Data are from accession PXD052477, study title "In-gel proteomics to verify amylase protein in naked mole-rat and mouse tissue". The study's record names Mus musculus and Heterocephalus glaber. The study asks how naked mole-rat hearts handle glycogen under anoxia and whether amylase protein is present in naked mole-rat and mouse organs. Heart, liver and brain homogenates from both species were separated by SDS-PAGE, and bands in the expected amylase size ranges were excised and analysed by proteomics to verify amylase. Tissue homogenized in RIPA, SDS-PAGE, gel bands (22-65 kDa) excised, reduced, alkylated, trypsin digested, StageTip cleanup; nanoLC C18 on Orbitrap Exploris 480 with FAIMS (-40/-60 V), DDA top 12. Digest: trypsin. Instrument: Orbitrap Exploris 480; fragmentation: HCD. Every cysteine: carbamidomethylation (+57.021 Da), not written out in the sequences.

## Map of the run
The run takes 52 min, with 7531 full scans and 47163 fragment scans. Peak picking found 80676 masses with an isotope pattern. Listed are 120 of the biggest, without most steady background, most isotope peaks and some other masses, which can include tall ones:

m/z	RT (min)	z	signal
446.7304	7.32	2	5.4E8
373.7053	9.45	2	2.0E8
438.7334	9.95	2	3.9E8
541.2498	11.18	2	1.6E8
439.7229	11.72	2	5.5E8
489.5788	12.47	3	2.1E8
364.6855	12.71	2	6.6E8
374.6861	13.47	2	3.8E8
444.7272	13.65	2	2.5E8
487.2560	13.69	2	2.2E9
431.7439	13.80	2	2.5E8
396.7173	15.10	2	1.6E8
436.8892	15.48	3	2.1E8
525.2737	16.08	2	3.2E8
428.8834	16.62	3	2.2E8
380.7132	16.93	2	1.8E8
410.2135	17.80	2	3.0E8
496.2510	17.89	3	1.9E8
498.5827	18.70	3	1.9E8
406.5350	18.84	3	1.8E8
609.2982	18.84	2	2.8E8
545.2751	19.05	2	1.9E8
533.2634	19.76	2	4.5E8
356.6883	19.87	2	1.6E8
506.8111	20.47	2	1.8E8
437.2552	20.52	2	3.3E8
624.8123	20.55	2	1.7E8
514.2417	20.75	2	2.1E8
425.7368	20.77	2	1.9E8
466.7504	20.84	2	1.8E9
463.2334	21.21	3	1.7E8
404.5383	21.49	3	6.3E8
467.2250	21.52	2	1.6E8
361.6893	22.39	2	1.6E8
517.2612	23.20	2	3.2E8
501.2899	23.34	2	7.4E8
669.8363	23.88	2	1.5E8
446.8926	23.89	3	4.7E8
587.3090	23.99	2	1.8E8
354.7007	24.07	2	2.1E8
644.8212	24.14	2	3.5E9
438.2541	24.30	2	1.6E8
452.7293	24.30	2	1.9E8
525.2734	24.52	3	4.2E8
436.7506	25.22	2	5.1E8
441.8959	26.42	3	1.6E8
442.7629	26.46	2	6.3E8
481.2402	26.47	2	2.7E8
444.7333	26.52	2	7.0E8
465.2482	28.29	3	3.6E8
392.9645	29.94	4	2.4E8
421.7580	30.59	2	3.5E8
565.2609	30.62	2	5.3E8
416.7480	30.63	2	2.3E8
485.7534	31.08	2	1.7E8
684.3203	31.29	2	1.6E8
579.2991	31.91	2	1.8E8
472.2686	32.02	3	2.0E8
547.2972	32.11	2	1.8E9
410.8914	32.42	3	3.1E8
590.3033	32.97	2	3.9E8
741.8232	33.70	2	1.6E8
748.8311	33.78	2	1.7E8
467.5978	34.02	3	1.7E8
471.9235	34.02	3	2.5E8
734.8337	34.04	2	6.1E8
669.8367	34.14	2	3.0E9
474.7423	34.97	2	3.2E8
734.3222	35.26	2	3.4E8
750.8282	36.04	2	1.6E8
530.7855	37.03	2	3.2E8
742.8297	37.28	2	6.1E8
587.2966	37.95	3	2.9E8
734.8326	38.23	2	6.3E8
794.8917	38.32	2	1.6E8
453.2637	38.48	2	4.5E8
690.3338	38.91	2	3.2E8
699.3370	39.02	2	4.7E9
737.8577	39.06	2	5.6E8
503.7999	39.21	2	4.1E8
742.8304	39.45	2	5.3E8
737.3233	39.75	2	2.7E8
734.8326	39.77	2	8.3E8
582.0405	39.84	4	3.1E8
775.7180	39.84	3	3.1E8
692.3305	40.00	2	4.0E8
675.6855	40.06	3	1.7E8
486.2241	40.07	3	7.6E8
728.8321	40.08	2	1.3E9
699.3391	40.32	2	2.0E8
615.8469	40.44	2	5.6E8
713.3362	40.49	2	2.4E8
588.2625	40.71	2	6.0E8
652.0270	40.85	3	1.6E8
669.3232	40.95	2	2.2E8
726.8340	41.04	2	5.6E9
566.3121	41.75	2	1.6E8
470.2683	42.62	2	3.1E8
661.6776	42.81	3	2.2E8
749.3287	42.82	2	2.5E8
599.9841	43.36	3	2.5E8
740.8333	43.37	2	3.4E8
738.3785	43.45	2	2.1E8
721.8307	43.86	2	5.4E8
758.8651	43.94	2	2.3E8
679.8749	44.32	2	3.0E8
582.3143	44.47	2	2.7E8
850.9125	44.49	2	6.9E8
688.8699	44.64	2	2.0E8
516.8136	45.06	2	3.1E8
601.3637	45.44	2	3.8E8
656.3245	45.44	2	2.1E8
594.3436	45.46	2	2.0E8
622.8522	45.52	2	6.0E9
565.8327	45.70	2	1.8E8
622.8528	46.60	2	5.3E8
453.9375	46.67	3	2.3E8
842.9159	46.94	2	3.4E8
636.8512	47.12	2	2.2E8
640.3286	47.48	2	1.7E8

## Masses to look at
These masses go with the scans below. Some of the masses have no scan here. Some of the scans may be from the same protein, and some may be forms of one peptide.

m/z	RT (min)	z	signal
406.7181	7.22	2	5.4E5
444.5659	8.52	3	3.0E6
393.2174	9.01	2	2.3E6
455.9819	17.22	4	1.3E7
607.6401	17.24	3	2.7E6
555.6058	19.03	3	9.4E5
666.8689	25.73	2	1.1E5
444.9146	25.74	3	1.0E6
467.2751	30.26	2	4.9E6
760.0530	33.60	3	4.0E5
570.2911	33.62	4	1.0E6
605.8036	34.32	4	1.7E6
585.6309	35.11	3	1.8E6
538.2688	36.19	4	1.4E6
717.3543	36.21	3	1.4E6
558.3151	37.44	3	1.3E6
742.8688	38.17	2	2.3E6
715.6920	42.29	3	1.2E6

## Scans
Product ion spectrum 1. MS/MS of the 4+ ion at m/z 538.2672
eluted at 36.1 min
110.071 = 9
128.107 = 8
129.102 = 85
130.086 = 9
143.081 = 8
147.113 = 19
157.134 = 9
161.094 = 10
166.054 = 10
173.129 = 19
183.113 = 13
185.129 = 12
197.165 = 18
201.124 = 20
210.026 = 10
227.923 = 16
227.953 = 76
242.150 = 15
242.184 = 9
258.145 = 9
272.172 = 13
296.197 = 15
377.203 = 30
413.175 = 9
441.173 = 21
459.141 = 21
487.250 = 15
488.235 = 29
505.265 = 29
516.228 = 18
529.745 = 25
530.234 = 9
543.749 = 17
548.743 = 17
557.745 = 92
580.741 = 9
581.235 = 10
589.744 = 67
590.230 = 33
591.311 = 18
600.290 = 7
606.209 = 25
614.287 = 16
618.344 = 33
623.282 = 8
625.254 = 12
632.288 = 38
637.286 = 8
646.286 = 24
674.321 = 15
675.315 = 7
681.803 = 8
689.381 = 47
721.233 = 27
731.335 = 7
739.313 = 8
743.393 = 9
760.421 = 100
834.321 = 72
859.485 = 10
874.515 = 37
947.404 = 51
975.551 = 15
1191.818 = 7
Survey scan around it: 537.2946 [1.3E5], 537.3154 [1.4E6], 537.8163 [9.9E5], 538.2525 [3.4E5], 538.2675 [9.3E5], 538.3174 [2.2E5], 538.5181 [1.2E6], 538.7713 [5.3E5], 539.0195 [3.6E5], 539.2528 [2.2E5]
ID: STDHPKYSDM[+15.9949]IVAAIQTEK, firm
From: Histone H1.0 (H1F0, G5AYR4, Heterocephalus glaber)
Marked peaks:
* 110.071 = imm H
* 129.102 = y(1)-H2O+
* 130.086 = y(1)-NH3+
* 147.113 = y(1)+
* 161.094 = a(2)+
* 242.150 = internal VAA
* 258.145 = y(2)-H2O+
* 377.203 = y(3)+
* 413.175 = a(4)+
* 441.173 = b(4)+
* 487.250 = y(4)-H2O+
* 488.235 = y(4)-NH3+
* 505.265 = y(4)+
* 516.228 = b(9)++
* 580.741 = b(10)-H2O++
* 581.235 = b(10)-NH3++
* 589.744 = b(10)++
* 618.344 = y(5)+
* 637.286 = b(11)-H2O++
* 646.286 = b(11)++
* 689.381 = y(6)+
* 731.335 = b(13)++
* 743.393 = y(7)-NH3+
* 760.421 = y(7)+
* 859.485 = y(8)+

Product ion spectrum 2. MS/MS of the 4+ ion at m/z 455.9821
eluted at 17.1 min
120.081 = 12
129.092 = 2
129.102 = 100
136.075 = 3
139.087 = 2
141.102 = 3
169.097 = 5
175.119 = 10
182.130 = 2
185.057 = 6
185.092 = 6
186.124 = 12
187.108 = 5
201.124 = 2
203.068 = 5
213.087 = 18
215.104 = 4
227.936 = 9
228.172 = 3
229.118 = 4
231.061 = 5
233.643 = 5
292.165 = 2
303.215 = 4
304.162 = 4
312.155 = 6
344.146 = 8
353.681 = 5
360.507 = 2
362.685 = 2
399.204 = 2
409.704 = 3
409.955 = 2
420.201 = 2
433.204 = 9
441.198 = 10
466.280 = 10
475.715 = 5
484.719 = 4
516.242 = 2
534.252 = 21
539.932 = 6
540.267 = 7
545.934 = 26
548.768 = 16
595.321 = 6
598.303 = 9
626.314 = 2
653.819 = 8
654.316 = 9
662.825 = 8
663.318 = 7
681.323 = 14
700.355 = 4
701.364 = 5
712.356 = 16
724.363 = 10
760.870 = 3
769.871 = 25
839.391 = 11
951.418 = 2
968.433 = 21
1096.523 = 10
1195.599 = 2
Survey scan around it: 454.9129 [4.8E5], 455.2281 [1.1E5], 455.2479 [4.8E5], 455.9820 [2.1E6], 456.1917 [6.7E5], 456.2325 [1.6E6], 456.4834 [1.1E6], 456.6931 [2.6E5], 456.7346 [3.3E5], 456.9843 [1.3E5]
ID: GKPDVEVKEDEEYKR, firm
From: Acetyl-CoA acetyltransferase, mitochondrial (ACAT1, A0A0P6JFX5, Heterocephalus glaber)
Marked peaks:
* 136.075 = imm Y
* 169.097 = b(2)-NH3+
* 175.119 = y(1)+
* 185.092 = internal PD-CO
* 186.124 = b(2)+
* 187.108 = internal DV-CO
* 201.124 = internal VE-CO
* 213.087 = internal PD
* 215.104 = internal DV
* 228.172 = internal VK
* 229.118 = internal VE
* 233.643 = y(3)++
* 292.165 = internal YK
* 303.215 = y(2)+
* 312.155 = internal PDV
* 344.146 = internal DVE
* 353.681 = y(5)-H2O++
* 362.685 = y(5)++
* 399.204 = y(9)+++
* 409.704 = y(13)++++
* 409.955 = y(13)++++ isotope
* 420.201 = y(6)++
* 441.198 = internal PDVE
* 466.280 = y(3)+
* 475.715 = y(7)-H2O++
* 484.719 = y(7)++
* 540.267 = b(10)-H2O++
* 545.934 = y(13)+++
* 548.768 = y(8)++
* 595.321 = y(4)+
* 598.303 = y(9)++
* 626.314 = b(6)+
* 653.819 = y(10)-H2O++
* 654.316 = y(10)-NH3++
* 662.825 = y(10)++
* 712.356 = y(11)++
* 724.363 = y(5)+
* 760.870 = y(12)-H2O++
* 769.871 = y(12)++
* 839.391 = y(6)+
* 968.433 = y(7)+
* 1096.523 = y(8)+
* 1195.599 = y(9)+

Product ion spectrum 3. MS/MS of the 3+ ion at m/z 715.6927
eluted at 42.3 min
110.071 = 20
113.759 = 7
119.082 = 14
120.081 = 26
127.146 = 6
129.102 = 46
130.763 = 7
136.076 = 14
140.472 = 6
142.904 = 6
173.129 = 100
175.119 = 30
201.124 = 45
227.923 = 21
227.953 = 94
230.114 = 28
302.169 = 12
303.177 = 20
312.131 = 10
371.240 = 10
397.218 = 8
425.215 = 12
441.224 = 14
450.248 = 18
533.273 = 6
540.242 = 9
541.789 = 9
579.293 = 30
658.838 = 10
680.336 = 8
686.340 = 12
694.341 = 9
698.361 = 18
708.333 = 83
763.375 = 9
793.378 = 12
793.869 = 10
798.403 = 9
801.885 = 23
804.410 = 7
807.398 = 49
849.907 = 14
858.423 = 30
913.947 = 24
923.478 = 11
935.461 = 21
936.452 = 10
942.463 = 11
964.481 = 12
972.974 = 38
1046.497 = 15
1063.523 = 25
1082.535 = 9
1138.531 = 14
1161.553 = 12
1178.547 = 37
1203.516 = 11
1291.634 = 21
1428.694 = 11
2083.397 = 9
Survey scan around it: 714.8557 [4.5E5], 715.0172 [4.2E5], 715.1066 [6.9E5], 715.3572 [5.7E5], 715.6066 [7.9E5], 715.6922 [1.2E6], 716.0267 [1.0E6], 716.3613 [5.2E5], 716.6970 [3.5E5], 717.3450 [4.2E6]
ID: SLTQLSSHLDQQVEEFQR, firm
From: Apolipoprotein A-IV (Apoa4, G5BQH3, Heterocephalus glaber)
Marked peaks:
* 110.071 = imm H
* 120.081 = imm F
* 173.129 = a(2)+
* 175.119 = y(1)+
* 201.124 = b(2)+
* 230.114 = internal TQ
* 302.169 = b(3)+
* 303.177 = y(2)+
* 312.131 = internal SSH
* 425.215 = internal LSSH
* 450.248 = y(3)+
* 533.273 = b(10)-NH3++
* 579.293 = y(4)+
* 708.333 = y(5)+
* 793.378 = y(13)-NH3++
* 801.885 = y(13)++
* 807.398 = y(6)+
* 849.907 = y(14)-NH3++
* 858.423 = y(14)++
* 913.947 = y(15)-NH3++
* 935.461 = y(7)+
* 972.974 = y(16)++
* 1046.497 = y(8)-NH3+
* 1063.523 = y(8)+
* 1082.535 = b(10)+
* 1178.547 = y(9)+
* 1291.634 = y(10)+
* 1428.694 = y(11)+

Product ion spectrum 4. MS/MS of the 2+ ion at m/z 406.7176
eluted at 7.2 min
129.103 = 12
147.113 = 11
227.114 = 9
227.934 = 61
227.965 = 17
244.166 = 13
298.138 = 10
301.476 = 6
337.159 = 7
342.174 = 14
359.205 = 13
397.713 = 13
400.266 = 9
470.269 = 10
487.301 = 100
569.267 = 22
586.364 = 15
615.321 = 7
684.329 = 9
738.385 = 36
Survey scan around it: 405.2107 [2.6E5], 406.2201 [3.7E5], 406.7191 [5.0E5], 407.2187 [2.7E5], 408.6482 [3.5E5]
ID: KSTDHPK, good
From: Histone H1.0 (H1F0, G5AYR4, Heterocephalus glaber)
Marked peaks:
* 129.103 = y(1)-H2O+
* 147.113 = y(1)+
* 244.166 = y(2)+
* 397.713 = parent-H2O++
* 569.267 = b(5)+
* 684.329 = y(6)+

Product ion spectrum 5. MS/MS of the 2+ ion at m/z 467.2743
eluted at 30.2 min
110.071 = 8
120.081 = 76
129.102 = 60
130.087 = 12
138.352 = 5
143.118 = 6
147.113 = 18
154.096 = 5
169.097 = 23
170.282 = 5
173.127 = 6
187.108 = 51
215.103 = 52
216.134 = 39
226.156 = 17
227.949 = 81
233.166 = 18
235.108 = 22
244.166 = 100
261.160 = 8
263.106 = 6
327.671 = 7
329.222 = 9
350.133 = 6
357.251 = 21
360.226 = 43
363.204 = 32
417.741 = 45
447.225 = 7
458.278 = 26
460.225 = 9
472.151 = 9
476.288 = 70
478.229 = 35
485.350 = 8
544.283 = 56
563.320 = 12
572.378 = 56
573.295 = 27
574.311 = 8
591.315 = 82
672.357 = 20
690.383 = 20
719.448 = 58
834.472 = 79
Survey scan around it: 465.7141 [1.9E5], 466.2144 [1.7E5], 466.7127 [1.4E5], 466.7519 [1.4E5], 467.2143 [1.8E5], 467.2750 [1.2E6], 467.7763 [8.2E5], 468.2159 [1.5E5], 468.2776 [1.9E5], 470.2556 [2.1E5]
ID: VDFSKIPK, firm
From: Acetyl-CoA acetyltransferase, mitochondrial (ACAT1, A0A0P6JFX5, Heterocephalus glaber)
Marked peaks:
* 120.081 = imm F
* 129.102 = y(1)-H2O+
* 130.087 = y(1)-NH3+
* 147.113 = y(1)+
* 187.108 = a(2)+
* 215.103 = b(2)+
* 216.134 = internal SK
* 226.156 = y(2)-H2O+
* 235.108 = internal FS
* 244.166 = y(2)+
* 263.106 = internal DF
* 329.222 = internal SKI
* 350.133 = internal DFS
* 357.251 = y(3)+
* 360.226 = y(6)++
* 363.204 = internal FSK
* 417.741 = y(7)++
* 476.288 = internal FSKI
* 478.229 = internal DFSK
* 485.350 = y(4)+
* 572.378 = y(5)+
* 690.383 = b(6)+
* 719.448 = y(6)+
* 834.472 = y(7)+

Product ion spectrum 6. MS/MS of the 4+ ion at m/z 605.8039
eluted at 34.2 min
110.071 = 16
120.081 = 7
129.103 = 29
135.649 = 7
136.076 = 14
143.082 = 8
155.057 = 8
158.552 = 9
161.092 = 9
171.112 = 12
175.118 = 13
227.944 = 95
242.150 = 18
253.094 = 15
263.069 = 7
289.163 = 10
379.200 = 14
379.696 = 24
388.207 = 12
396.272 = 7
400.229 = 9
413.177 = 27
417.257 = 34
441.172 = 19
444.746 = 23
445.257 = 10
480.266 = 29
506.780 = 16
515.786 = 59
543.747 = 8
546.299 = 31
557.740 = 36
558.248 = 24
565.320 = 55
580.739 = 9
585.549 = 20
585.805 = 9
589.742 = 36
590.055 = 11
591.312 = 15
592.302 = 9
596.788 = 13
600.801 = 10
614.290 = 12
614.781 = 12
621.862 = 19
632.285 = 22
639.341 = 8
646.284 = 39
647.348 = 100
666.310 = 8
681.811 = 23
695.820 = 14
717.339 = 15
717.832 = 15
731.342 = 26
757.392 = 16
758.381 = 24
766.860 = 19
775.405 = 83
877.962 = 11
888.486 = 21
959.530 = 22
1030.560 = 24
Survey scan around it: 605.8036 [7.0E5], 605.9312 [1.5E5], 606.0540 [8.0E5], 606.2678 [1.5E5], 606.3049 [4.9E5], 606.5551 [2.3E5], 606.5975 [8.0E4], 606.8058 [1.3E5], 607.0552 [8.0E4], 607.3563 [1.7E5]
Relative to scan 1, the neutral mass is about 270.15 Da heavier. Recurring here: scan 1's b(4)+, b(10)++, b(11)++ and b(13)++. Shifted by that mass: that scan's y(1)+ to 417.257 (y(3)+ here), y(3)+ to 647.348 (y(5)+ here), y(4)+ to 775.405 (y(6)+ here), y(5)+ to 888.486 (y(7)+ here), y(6)+ to 959.530 (y(8)+ here).
ID: STDHPKYSDM[+15.9949]IVAAIQTEKNR, firm
From: Histone H1.0 (H1F0, G5AYR4, Heterocephalus glaber)
Marked peaks:
* 110.071 = imm H
* 136.076 = imm Y
* 143.082 = internal AA
* 161.092 = a(2)+
* 171.112 = internal VA
* 175.118 = y(1)+
* 242.150 = internal IQ
* 253.094 = internal DH
* 263.069 = internal DM[+15.9949]
* 289.163 = y(2)+
* 379.200 = y(6)-H2O++
* 379.696 = y(6)-NH3++
* 388.207 = y(6)++
* 400.229 = y(3)-NH3+
* 413.177 = a(4)+
* 417.257 = y(3)+
* 441.172 = b(4)+
* 444.746 = y(7)++
* 480.266 = y(8)++
* 506.780 = y(9)-H2O++
* 515.786 = y(9)++
* 546.299 = y(4)+
* 565.320 = y(10)++
* 580.739 = b(10)-H2O++
* 589.742 = b(10)++
* 621.862 = y(11)++
* 646.284 = b(11)++
* 647.348 = y(5)+
* 695.820 = b(12)++
* 731.342 = b(13)++
* 757.392 = y(6)-H2O+
* 758.381 = y(6)-NH3+
* 766.860 = b(14)++
* 775.405 = y(6)+
* 888.486 = y(7)+
* 959.530 = y(8)+
* 1030.560 = y(9)+

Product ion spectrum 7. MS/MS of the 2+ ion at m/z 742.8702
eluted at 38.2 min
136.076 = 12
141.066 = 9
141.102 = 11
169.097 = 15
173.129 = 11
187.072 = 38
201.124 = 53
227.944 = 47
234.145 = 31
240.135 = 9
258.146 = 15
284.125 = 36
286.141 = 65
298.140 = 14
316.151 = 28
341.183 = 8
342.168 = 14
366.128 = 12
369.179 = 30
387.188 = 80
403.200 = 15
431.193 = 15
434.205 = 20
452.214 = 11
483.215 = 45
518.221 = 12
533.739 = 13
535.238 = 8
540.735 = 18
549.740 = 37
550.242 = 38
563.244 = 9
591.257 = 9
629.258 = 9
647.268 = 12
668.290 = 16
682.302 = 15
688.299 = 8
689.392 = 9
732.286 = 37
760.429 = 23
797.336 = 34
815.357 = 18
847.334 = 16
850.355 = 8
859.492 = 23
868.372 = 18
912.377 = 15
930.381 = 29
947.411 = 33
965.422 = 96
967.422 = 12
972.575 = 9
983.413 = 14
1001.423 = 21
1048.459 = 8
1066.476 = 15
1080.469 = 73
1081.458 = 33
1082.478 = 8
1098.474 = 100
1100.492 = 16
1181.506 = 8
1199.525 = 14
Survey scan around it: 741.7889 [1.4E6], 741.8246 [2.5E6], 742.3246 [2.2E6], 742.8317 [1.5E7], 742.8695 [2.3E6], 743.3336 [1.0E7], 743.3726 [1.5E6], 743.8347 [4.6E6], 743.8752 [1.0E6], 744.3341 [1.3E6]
Against scan 1, the neutral mass is about 665.31 Da lighter. Shared peaks include scan 1's y(6)+, y(7)+ and y(8)+.
ID: YSDM[+15.9949]IVAAIQTEK, good
From: Histone H1.0 (H1F0, G5AYR4, Heterocephalus glaber)
Marked peaks:
* 136.076 = imm Y
* 258.146 = y(2)-H2O+
* 366.128 = b(3)+
* 689.392 = y(6)+
* 760.429 = y(7)+
* 859.492 = y(8)+
* 972.575 = y(9)+

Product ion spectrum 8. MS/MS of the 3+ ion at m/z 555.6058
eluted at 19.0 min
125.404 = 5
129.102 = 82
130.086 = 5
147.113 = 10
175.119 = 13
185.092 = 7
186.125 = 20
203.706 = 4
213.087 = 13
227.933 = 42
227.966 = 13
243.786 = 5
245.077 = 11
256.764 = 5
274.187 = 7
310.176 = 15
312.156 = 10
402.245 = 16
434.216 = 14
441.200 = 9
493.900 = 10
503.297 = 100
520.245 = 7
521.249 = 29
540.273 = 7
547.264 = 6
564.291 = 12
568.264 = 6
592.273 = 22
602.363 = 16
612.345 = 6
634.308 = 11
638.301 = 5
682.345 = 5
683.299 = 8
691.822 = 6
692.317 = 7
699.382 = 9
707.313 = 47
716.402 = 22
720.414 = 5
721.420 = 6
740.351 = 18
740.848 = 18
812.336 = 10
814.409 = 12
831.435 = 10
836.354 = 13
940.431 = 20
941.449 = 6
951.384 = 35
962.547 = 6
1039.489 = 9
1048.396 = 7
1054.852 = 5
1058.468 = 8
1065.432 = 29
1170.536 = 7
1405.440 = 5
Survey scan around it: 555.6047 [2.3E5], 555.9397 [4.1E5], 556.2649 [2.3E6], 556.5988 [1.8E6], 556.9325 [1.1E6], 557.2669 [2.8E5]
Relative to scan 2, the neutral mass is about 156.10 Da lighter. The peaks in common include scan 2's b(2)+. Moved by the same mass: scan 2's y(2)+ to 147.113 (y(1)+ here), y(3)+ to 310.176 (y(2)+ here), y(5)+ to 568.264 (y(4)+ here), y(6)+ to 683.299 (y(5)+ here), y(7)+ to 812.336 (y(6)+ here).
ID: GKPDVEVKEDEEYK, firm
From: Acetyl-CoA acetyltransferase, mitochondrial (ACAT1, A0A0P6JFX5, Heterocephalus glaber)
Marked peaks:
* 129.102 = y(1)-H2O+
* 130.086 = y(1)-NH3+
* 147.113 = y(1)+
* 186.125 = b(2)+
* 310.176 = y(2)+
* 493.900 = y(12)+++
* 540.273 = b(10)-H2O++
* 568.264 = y(4)+
* 634.308 = y(10)++
* 683.299 = y(5)+
* 691.822 = y(11)++
* 740.351 = y(12)++
* 740.848 = y(12)++ isotope
* 812.336 = y(6)+
* 940.431 = y(7)+
* 1039.489 = y(8)+
Probable co-eluting peptide: RYNSADEDNVTQVR, charge 3, m/z 556.26; its peaks: y(1)+ 175.119, y(2)+ 274.187, y(3)+ 402.245, b(3)+ 434.216, y(4)+ 503.297, b(4)+ 521.249, y(5)+ 602.363, b(6)+ 707.313, y(7)+ 831.435, b(7)+ 836.354, b(8)+ 951.384, b(9)+ 1065.432

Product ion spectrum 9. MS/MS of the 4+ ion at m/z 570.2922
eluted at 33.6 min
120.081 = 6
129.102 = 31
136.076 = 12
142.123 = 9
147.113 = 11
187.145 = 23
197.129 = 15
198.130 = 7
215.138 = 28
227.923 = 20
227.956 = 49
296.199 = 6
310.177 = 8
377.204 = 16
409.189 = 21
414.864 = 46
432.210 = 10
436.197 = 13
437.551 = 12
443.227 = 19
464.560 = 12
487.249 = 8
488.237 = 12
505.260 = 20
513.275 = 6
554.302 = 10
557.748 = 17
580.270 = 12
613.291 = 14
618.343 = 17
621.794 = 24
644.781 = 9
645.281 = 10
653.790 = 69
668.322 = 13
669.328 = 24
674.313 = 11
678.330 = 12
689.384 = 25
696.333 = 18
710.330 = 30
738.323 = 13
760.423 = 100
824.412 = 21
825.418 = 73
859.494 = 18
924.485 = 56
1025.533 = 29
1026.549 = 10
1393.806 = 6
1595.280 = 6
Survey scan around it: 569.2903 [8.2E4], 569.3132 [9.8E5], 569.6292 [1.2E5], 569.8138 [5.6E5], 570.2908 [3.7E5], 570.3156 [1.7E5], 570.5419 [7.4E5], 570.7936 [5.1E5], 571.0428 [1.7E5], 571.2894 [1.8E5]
Relative to scan 1, the neutral mass is about 128.10 Da heavier. The peaks in common include scan 1's y(1)+, y(3)+, y(4)+, y(5)+, y(6)+, y(7)+ and y(8)+. Moved by the same mass, divided by the ion's charge: that scan's b(9)++ to 580.270 (b(10)++ here), b(10)++ to 653.790 (b(11)++ here), b(11)++ to 710.330 (b(12)++ here).
ID: KSTDHPKYSDM[+15.9949]IVAAIQTEK, firm
From: Histone H1.0 (H1F0, G5AYR4, Heterocephalus glaber)
Marked peaks:
* 129.102 = y(1)-H2O+
* 136.076 = imm Y
* 147.113 = y(1)+
* 377.204 = y(3)+
* 432.210 = b(4)+
* 436.197 = b(11)+++
* 487.249 = y(4)-H2O+
* 488.237 = y(4)-NH3+
* 505.260 = y(4)+
* 580.270 = b(10)++
* 618.343 = y(5)+
* 644.781 = b(11)-H2O++
* 645.281 = b(11)-NH3++
* 653.790 = b(11)++
* 689.384 = y(6)+
* 710.330 = b(12)++
* 760.423 = y(7)+
* 859.494 = y(8)+

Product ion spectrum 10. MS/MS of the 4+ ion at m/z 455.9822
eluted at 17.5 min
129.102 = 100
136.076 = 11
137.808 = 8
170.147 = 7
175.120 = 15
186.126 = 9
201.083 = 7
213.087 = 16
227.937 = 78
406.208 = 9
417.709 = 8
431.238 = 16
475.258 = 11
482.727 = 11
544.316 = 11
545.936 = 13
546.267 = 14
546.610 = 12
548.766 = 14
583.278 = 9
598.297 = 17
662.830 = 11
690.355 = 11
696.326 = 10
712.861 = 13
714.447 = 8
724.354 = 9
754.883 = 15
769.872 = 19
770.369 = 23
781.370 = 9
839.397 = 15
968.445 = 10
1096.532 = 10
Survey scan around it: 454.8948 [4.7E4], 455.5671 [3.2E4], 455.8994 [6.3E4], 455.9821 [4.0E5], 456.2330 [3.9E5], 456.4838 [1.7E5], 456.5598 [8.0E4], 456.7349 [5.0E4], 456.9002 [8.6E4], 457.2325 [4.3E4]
The same precursor as scan 2 and at about the same time. The peaks in common include scan 2's y(6)+, y(7)+, y(8)+, y(8)++, y(9)++, y(10)++, y(12)++ and y(13)+++.
ID: GKPDVEVKEDEEYKR, firm
From: Acetyl-CoA acetyltransferase, mitochondrial (ACAT1, A0A0P6JFX5, Heterocephalus glaber)
Marked peaks:
* 136.076 = imm Y
* 175.120 = y(1)+
* 186.126 = b(2)+
* 545.936 = y(13)+++
* 546.267 = y(13)+++ isotope
* 548.766 = y(8)++
* 598.297 = y(9)++
* 662.830 = y(10)++
* 724.354 = y(5)+
* 769.872 = y(12)++
* 770.369 = y(12)++ isotope
* 839.397 = y(6)+
* 968.445 = y(7)+
* 1096.532 = y(8)+

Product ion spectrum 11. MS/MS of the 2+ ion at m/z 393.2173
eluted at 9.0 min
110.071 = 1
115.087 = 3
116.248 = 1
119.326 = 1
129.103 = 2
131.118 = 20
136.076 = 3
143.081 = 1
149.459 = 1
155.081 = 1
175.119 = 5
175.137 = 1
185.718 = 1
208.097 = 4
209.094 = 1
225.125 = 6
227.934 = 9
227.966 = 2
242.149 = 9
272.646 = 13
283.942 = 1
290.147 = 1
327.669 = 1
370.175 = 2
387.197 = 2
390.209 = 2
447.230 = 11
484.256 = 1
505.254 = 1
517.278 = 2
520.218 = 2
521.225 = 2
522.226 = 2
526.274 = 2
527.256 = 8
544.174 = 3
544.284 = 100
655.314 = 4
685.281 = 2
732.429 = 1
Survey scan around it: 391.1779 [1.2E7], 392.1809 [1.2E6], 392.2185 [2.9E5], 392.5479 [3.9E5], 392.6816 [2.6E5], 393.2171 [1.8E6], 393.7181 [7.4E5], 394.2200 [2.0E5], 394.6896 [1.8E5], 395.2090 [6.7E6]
ID: QLPGSQR, good
From: Solute carrier organic anion transporter family member 4A1 (Slco4a1, Q8K078, Mus musculus)
Marked peaks:
* 155.081 = internal PG
* 175.119 = y(1)+
* 225.125 = b(2)-NH3+
* 242.149 = b(2)+
* 272.646 = y(5)++
* 370.175 = internal PGSQ
* 390.209 = y(3)+
* 447.230 = y(4)+
* 526.274 = y(5)-H2O+
* 527.256 = y(5)-NH3+
* 544.284 = y(5)+

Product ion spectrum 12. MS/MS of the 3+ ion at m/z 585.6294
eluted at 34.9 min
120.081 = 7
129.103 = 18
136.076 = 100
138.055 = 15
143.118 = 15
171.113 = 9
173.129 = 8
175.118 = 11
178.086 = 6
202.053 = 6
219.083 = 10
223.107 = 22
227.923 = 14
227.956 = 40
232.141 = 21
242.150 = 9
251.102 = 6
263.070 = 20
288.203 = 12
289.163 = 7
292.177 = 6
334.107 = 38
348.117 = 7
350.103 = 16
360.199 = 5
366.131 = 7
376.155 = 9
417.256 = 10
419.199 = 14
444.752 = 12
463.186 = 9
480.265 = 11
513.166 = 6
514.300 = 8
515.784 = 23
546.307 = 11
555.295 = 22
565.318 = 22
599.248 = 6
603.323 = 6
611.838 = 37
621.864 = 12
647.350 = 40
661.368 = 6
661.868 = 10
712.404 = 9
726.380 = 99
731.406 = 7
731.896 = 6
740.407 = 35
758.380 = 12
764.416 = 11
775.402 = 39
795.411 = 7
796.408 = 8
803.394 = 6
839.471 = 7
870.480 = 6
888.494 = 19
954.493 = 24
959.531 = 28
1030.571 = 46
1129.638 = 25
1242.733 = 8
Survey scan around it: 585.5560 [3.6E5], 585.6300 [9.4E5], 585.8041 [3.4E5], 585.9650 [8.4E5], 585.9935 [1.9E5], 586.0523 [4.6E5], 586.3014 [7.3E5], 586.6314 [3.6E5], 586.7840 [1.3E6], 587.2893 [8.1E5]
Relative to scan 7, this peptide measures about 270.14 Da heavier. The peaks in common include that scan's b(3)+. Moved by the same mass: that scan's y(6)+ to 959.531 (y(8)+ here), y(7)+ to 1030.571 (y(9)+ here), y(8)+ to 1129.638 (y(10)+ here), y(9)+ to 1242.733 (y(11)+ here).
ID: YSDM[+15.9949]IVAAIQTEKNR, firm
From: Histone H1.0 (H1F0, G5AYR4, Heterocephalus glaber)
Marked peaks:
* 136.076 = imm Y
* 143.118 = internal VA-CO
* 171.113 = internal VA
* 175.118 = y(1)+
* 223.107 = a(2)+
* 242.150 = internal IQ
* 251.102 = b(2)+
* 263.070 = internal DM[+15.9949]
* 289.163 = y(2)+
* 348.117 = b(3)-H2O+
* 350.103 = internal SDM[+15.9949]
* 360.199 = internal M[+15.9949]IV
* 366.131 = b(3)+
* 376.155 = internal DM[+15.9949]I
* 417.256 = y(3)+
* 444.752 = y(7)++
* 463.186 = internal SDM[+15.9949]I
* 480.265 = y(8)++
* 513.166 = b(4)+
* 515.784 = y(9)++
* 546.307 = y(4)+
* 565.318 = y(10)++
* 621.864 = y(11)++
* 647.350 = y(5)+
* 758.380 = y(6)-NH3+
* 764.416 = y(14)-CH4SO++
* 775.402 = y(6)+
* 796.408 = y(14)++
* 803.394 = b(8)-CH4SO+
* 870.480 = y(7)-H2O+
* 888.494 = y(7)+
* 959.531 = y(8)+
* 1030.571 = y(9)+
* 1129.638 = y(10)+
* 1242.733 = y(11)+

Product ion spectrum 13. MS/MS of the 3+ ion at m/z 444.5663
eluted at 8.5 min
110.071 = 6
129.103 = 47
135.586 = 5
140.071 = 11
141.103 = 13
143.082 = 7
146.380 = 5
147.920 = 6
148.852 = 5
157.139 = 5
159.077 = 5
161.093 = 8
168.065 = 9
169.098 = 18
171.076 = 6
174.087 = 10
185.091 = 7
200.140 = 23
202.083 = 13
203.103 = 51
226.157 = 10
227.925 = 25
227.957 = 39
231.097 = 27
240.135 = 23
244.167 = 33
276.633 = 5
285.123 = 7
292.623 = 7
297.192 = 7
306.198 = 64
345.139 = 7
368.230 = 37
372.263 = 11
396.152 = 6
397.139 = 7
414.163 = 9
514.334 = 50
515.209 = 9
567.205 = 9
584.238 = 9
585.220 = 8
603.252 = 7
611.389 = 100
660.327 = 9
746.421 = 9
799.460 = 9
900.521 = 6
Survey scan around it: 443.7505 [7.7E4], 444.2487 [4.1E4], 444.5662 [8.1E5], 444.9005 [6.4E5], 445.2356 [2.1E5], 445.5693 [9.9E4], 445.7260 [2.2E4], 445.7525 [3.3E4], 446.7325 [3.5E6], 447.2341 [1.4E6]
ID: TENSTSTPAAKPK, firm
From: Histone H1.0 (H1F0, G5AYR4, Heterocephalus glaber)
Marked peaks:
* 129.103 = y(1)-H2O+
* 141.103 = internal PA-CO
* 143.082 = internal AA
* 169.098 = internal PA
* 174.087 = internal NS-CO
* 200.140 = internal AK
* 202.083 = internal NS
* 203.103 = a(2)+
* 226.157 = y(2)-H2O+
* 231.097 = b(2)+
* 240.135 = internal PAA
* 244.167 = y(2)+
* 297.192 = internal AKP
* 306.198 = y(6)++
* 345.139 = b(3)+
* 368.230 = internal PAAK
* 372.263 = y(3)+
* 414.163 = b(4)-H2O+
* 514.334 = y(5)+
* 515.209 = b(5)-H2O+
* 611.389 = y(6)+
* 799.460 = y(8)+
* 900.521 = y(9)+

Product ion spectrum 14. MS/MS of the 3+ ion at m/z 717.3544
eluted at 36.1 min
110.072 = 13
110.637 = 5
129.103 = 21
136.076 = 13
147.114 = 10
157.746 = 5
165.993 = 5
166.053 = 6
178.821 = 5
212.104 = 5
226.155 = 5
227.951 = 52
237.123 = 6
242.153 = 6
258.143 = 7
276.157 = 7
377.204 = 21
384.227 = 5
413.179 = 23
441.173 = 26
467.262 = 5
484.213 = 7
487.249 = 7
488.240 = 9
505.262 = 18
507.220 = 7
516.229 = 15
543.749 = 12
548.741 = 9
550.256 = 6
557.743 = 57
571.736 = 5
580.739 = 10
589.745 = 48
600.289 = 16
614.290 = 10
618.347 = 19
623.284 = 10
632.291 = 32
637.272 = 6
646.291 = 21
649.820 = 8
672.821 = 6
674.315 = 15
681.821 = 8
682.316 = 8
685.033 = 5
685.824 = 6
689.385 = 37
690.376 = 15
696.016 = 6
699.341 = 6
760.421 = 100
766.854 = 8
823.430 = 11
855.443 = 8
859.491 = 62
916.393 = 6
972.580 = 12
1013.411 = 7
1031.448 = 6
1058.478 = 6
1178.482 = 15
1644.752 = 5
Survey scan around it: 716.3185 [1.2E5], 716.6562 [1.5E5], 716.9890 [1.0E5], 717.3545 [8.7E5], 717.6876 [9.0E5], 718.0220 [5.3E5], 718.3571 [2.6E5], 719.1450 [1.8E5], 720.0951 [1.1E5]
Same neutral mass as scan 1, at another charge and at about the same time. The peaks in common include that scan's b(11)++, y(1)+, y(3)+, y(4)+, y(5)+, y(6)+, y(7)+ and y(8)+.
ID: STDHPKYSDM[+15.9949]IVAAIQTEK, firm
From: Histone H1.0 (H1F0, G5AYR4, Heterocephalus glaber)
Marked peaks:
* 110.072 = imm H
* 129.103 = y(1)-H2O+
* 136.076 = imm Y
* 147.114 = y(1)+
* 226.155 = internal PK
* 242.153 = internal IQ
* 258.143 = y(2)-H2O+
* 276.157 = y(2)+
* 377.204 = y(3)+
* 384.227 = internal AAIQ
* 413.179 = a(4)+
* 441.173 = b(4)+
* 487.249 = y(4)-H2O+
* 488.240 = y(4)-NH3+
* 505.262 = y(4)+
* 507.220 = b(9)-H2O++
* 516.229 = b(9)++
* 580.739 = b(10)-H2O++
* 589.745 = b(10)++
* 618.347 = y(5)+
* 646.291 = b(11)++
* 689.385 = y(6)+
* 760.421 = y(7)+
* 766.854 = b(14)++
* 855.443 = y(15)++
* 859.491 = y(8)+
* 972.580 = y(9)+
* 1031.448 = b(9)+
* 1178.482 = b(10)+

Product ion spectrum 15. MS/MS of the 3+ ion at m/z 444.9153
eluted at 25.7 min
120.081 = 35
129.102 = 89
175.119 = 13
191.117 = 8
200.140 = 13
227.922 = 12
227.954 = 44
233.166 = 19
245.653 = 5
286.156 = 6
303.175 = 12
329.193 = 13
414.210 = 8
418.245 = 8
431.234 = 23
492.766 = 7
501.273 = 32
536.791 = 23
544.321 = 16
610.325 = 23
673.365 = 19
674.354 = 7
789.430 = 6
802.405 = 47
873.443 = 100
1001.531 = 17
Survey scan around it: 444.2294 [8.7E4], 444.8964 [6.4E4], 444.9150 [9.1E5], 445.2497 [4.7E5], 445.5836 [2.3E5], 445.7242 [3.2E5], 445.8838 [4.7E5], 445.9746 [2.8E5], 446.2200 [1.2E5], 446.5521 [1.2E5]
ID: IFAKAEELQQR, firm
From: Apolipoprotein A-IV (Apoa4, G5BQH3, Heterocephalus glaber)
Marked peaks:
* 120.081 = imm F
* 175.119 = y(1)+
* 200.140 = internal AK
* 233.166 = a(2)+
* 303.175 = y(2)+
* 414.210 = y(3)-NH3+
* 418.245 = internal FAKA
* 431.234 = y(3)+
* 501.273 = y(8)++
* 536.791 = y(9)++
* 544.321 = y(4)+
* 610.325 = y(10)++
* 673.365 = y(5)+
* 802.405 = y(6)+
* 873.443 = y(7)+
* 1001.531 = y(8)+

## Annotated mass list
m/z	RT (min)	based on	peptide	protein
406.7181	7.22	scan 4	KSTDHPK	H1F0
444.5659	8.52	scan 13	TENSTSTPAAKPK	H1F0
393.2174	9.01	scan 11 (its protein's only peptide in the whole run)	QLPGSQR	Slco4a1 (rests on one peptide)
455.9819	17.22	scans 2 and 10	GKPDVEVKEDEEYKR	ACAT1
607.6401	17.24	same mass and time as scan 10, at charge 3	GKPDVEVKEDEEYKR	ACAT1
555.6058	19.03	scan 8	GKPDVEVKEDEEYK	ACAT1
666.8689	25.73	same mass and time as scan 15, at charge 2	IFAKAEELQQR	Apoa4
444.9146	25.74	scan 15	IFAKAEELQQR	Apoa4
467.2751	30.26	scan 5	VDFSKIPK	ACAT1
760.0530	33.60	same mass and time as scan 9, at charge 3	KSTDHPKYSDM[+15.9949]IVAAIQTEK	H1F0
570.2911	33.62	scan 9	KSTDHPKYSDM[+15.9949]IVAAIQTEK	H1F0
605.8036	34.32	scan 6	STDHPKYSDM[+15.9949]IVAAIQTEKNR	H1F0
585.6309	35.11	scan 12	YSDM[+15.9949]IVAAIQTEKNR	H1F0
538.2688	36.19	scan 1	STDHPKYSDM[+15.9949]IVAAIQTEK	H1F0
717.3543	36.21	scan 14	STDHPKYSDM[+15.9949]IVAAIQTEK	H1F0
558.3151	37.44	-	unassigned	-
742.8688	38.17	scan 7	YSDM[+15.9949]IVAAIQTEK	H1F0
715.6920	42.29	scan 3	SLTQLSSHLDQQVEEFQR	Apoa4

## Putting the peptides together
- Scans 1, 4, 6, 7, 9, 12, 13 and 14: 7 peptides of Histone H1.0 (H1F0, G5AYR4, Heterocephalus glaber). These scans cover residues 2-14 and 21-42 of its 194 residues.
- Scans 2, 5, 8 and 10: 3 peptides of Acetyl-CoA acetyltransferase, mitochondrial (ACAT1, A0A0P6JFX5, Heterocephalus glaber). These scans cover residues 244-266 of its 427 residues.
- Scans 3 and 15: 2 peptides of Apolipoprotein A-IV (Apoa4, G5BQH3, Heterocephalus glaber). These scans cover residues 256-266 and 288-305 of its 402 residues.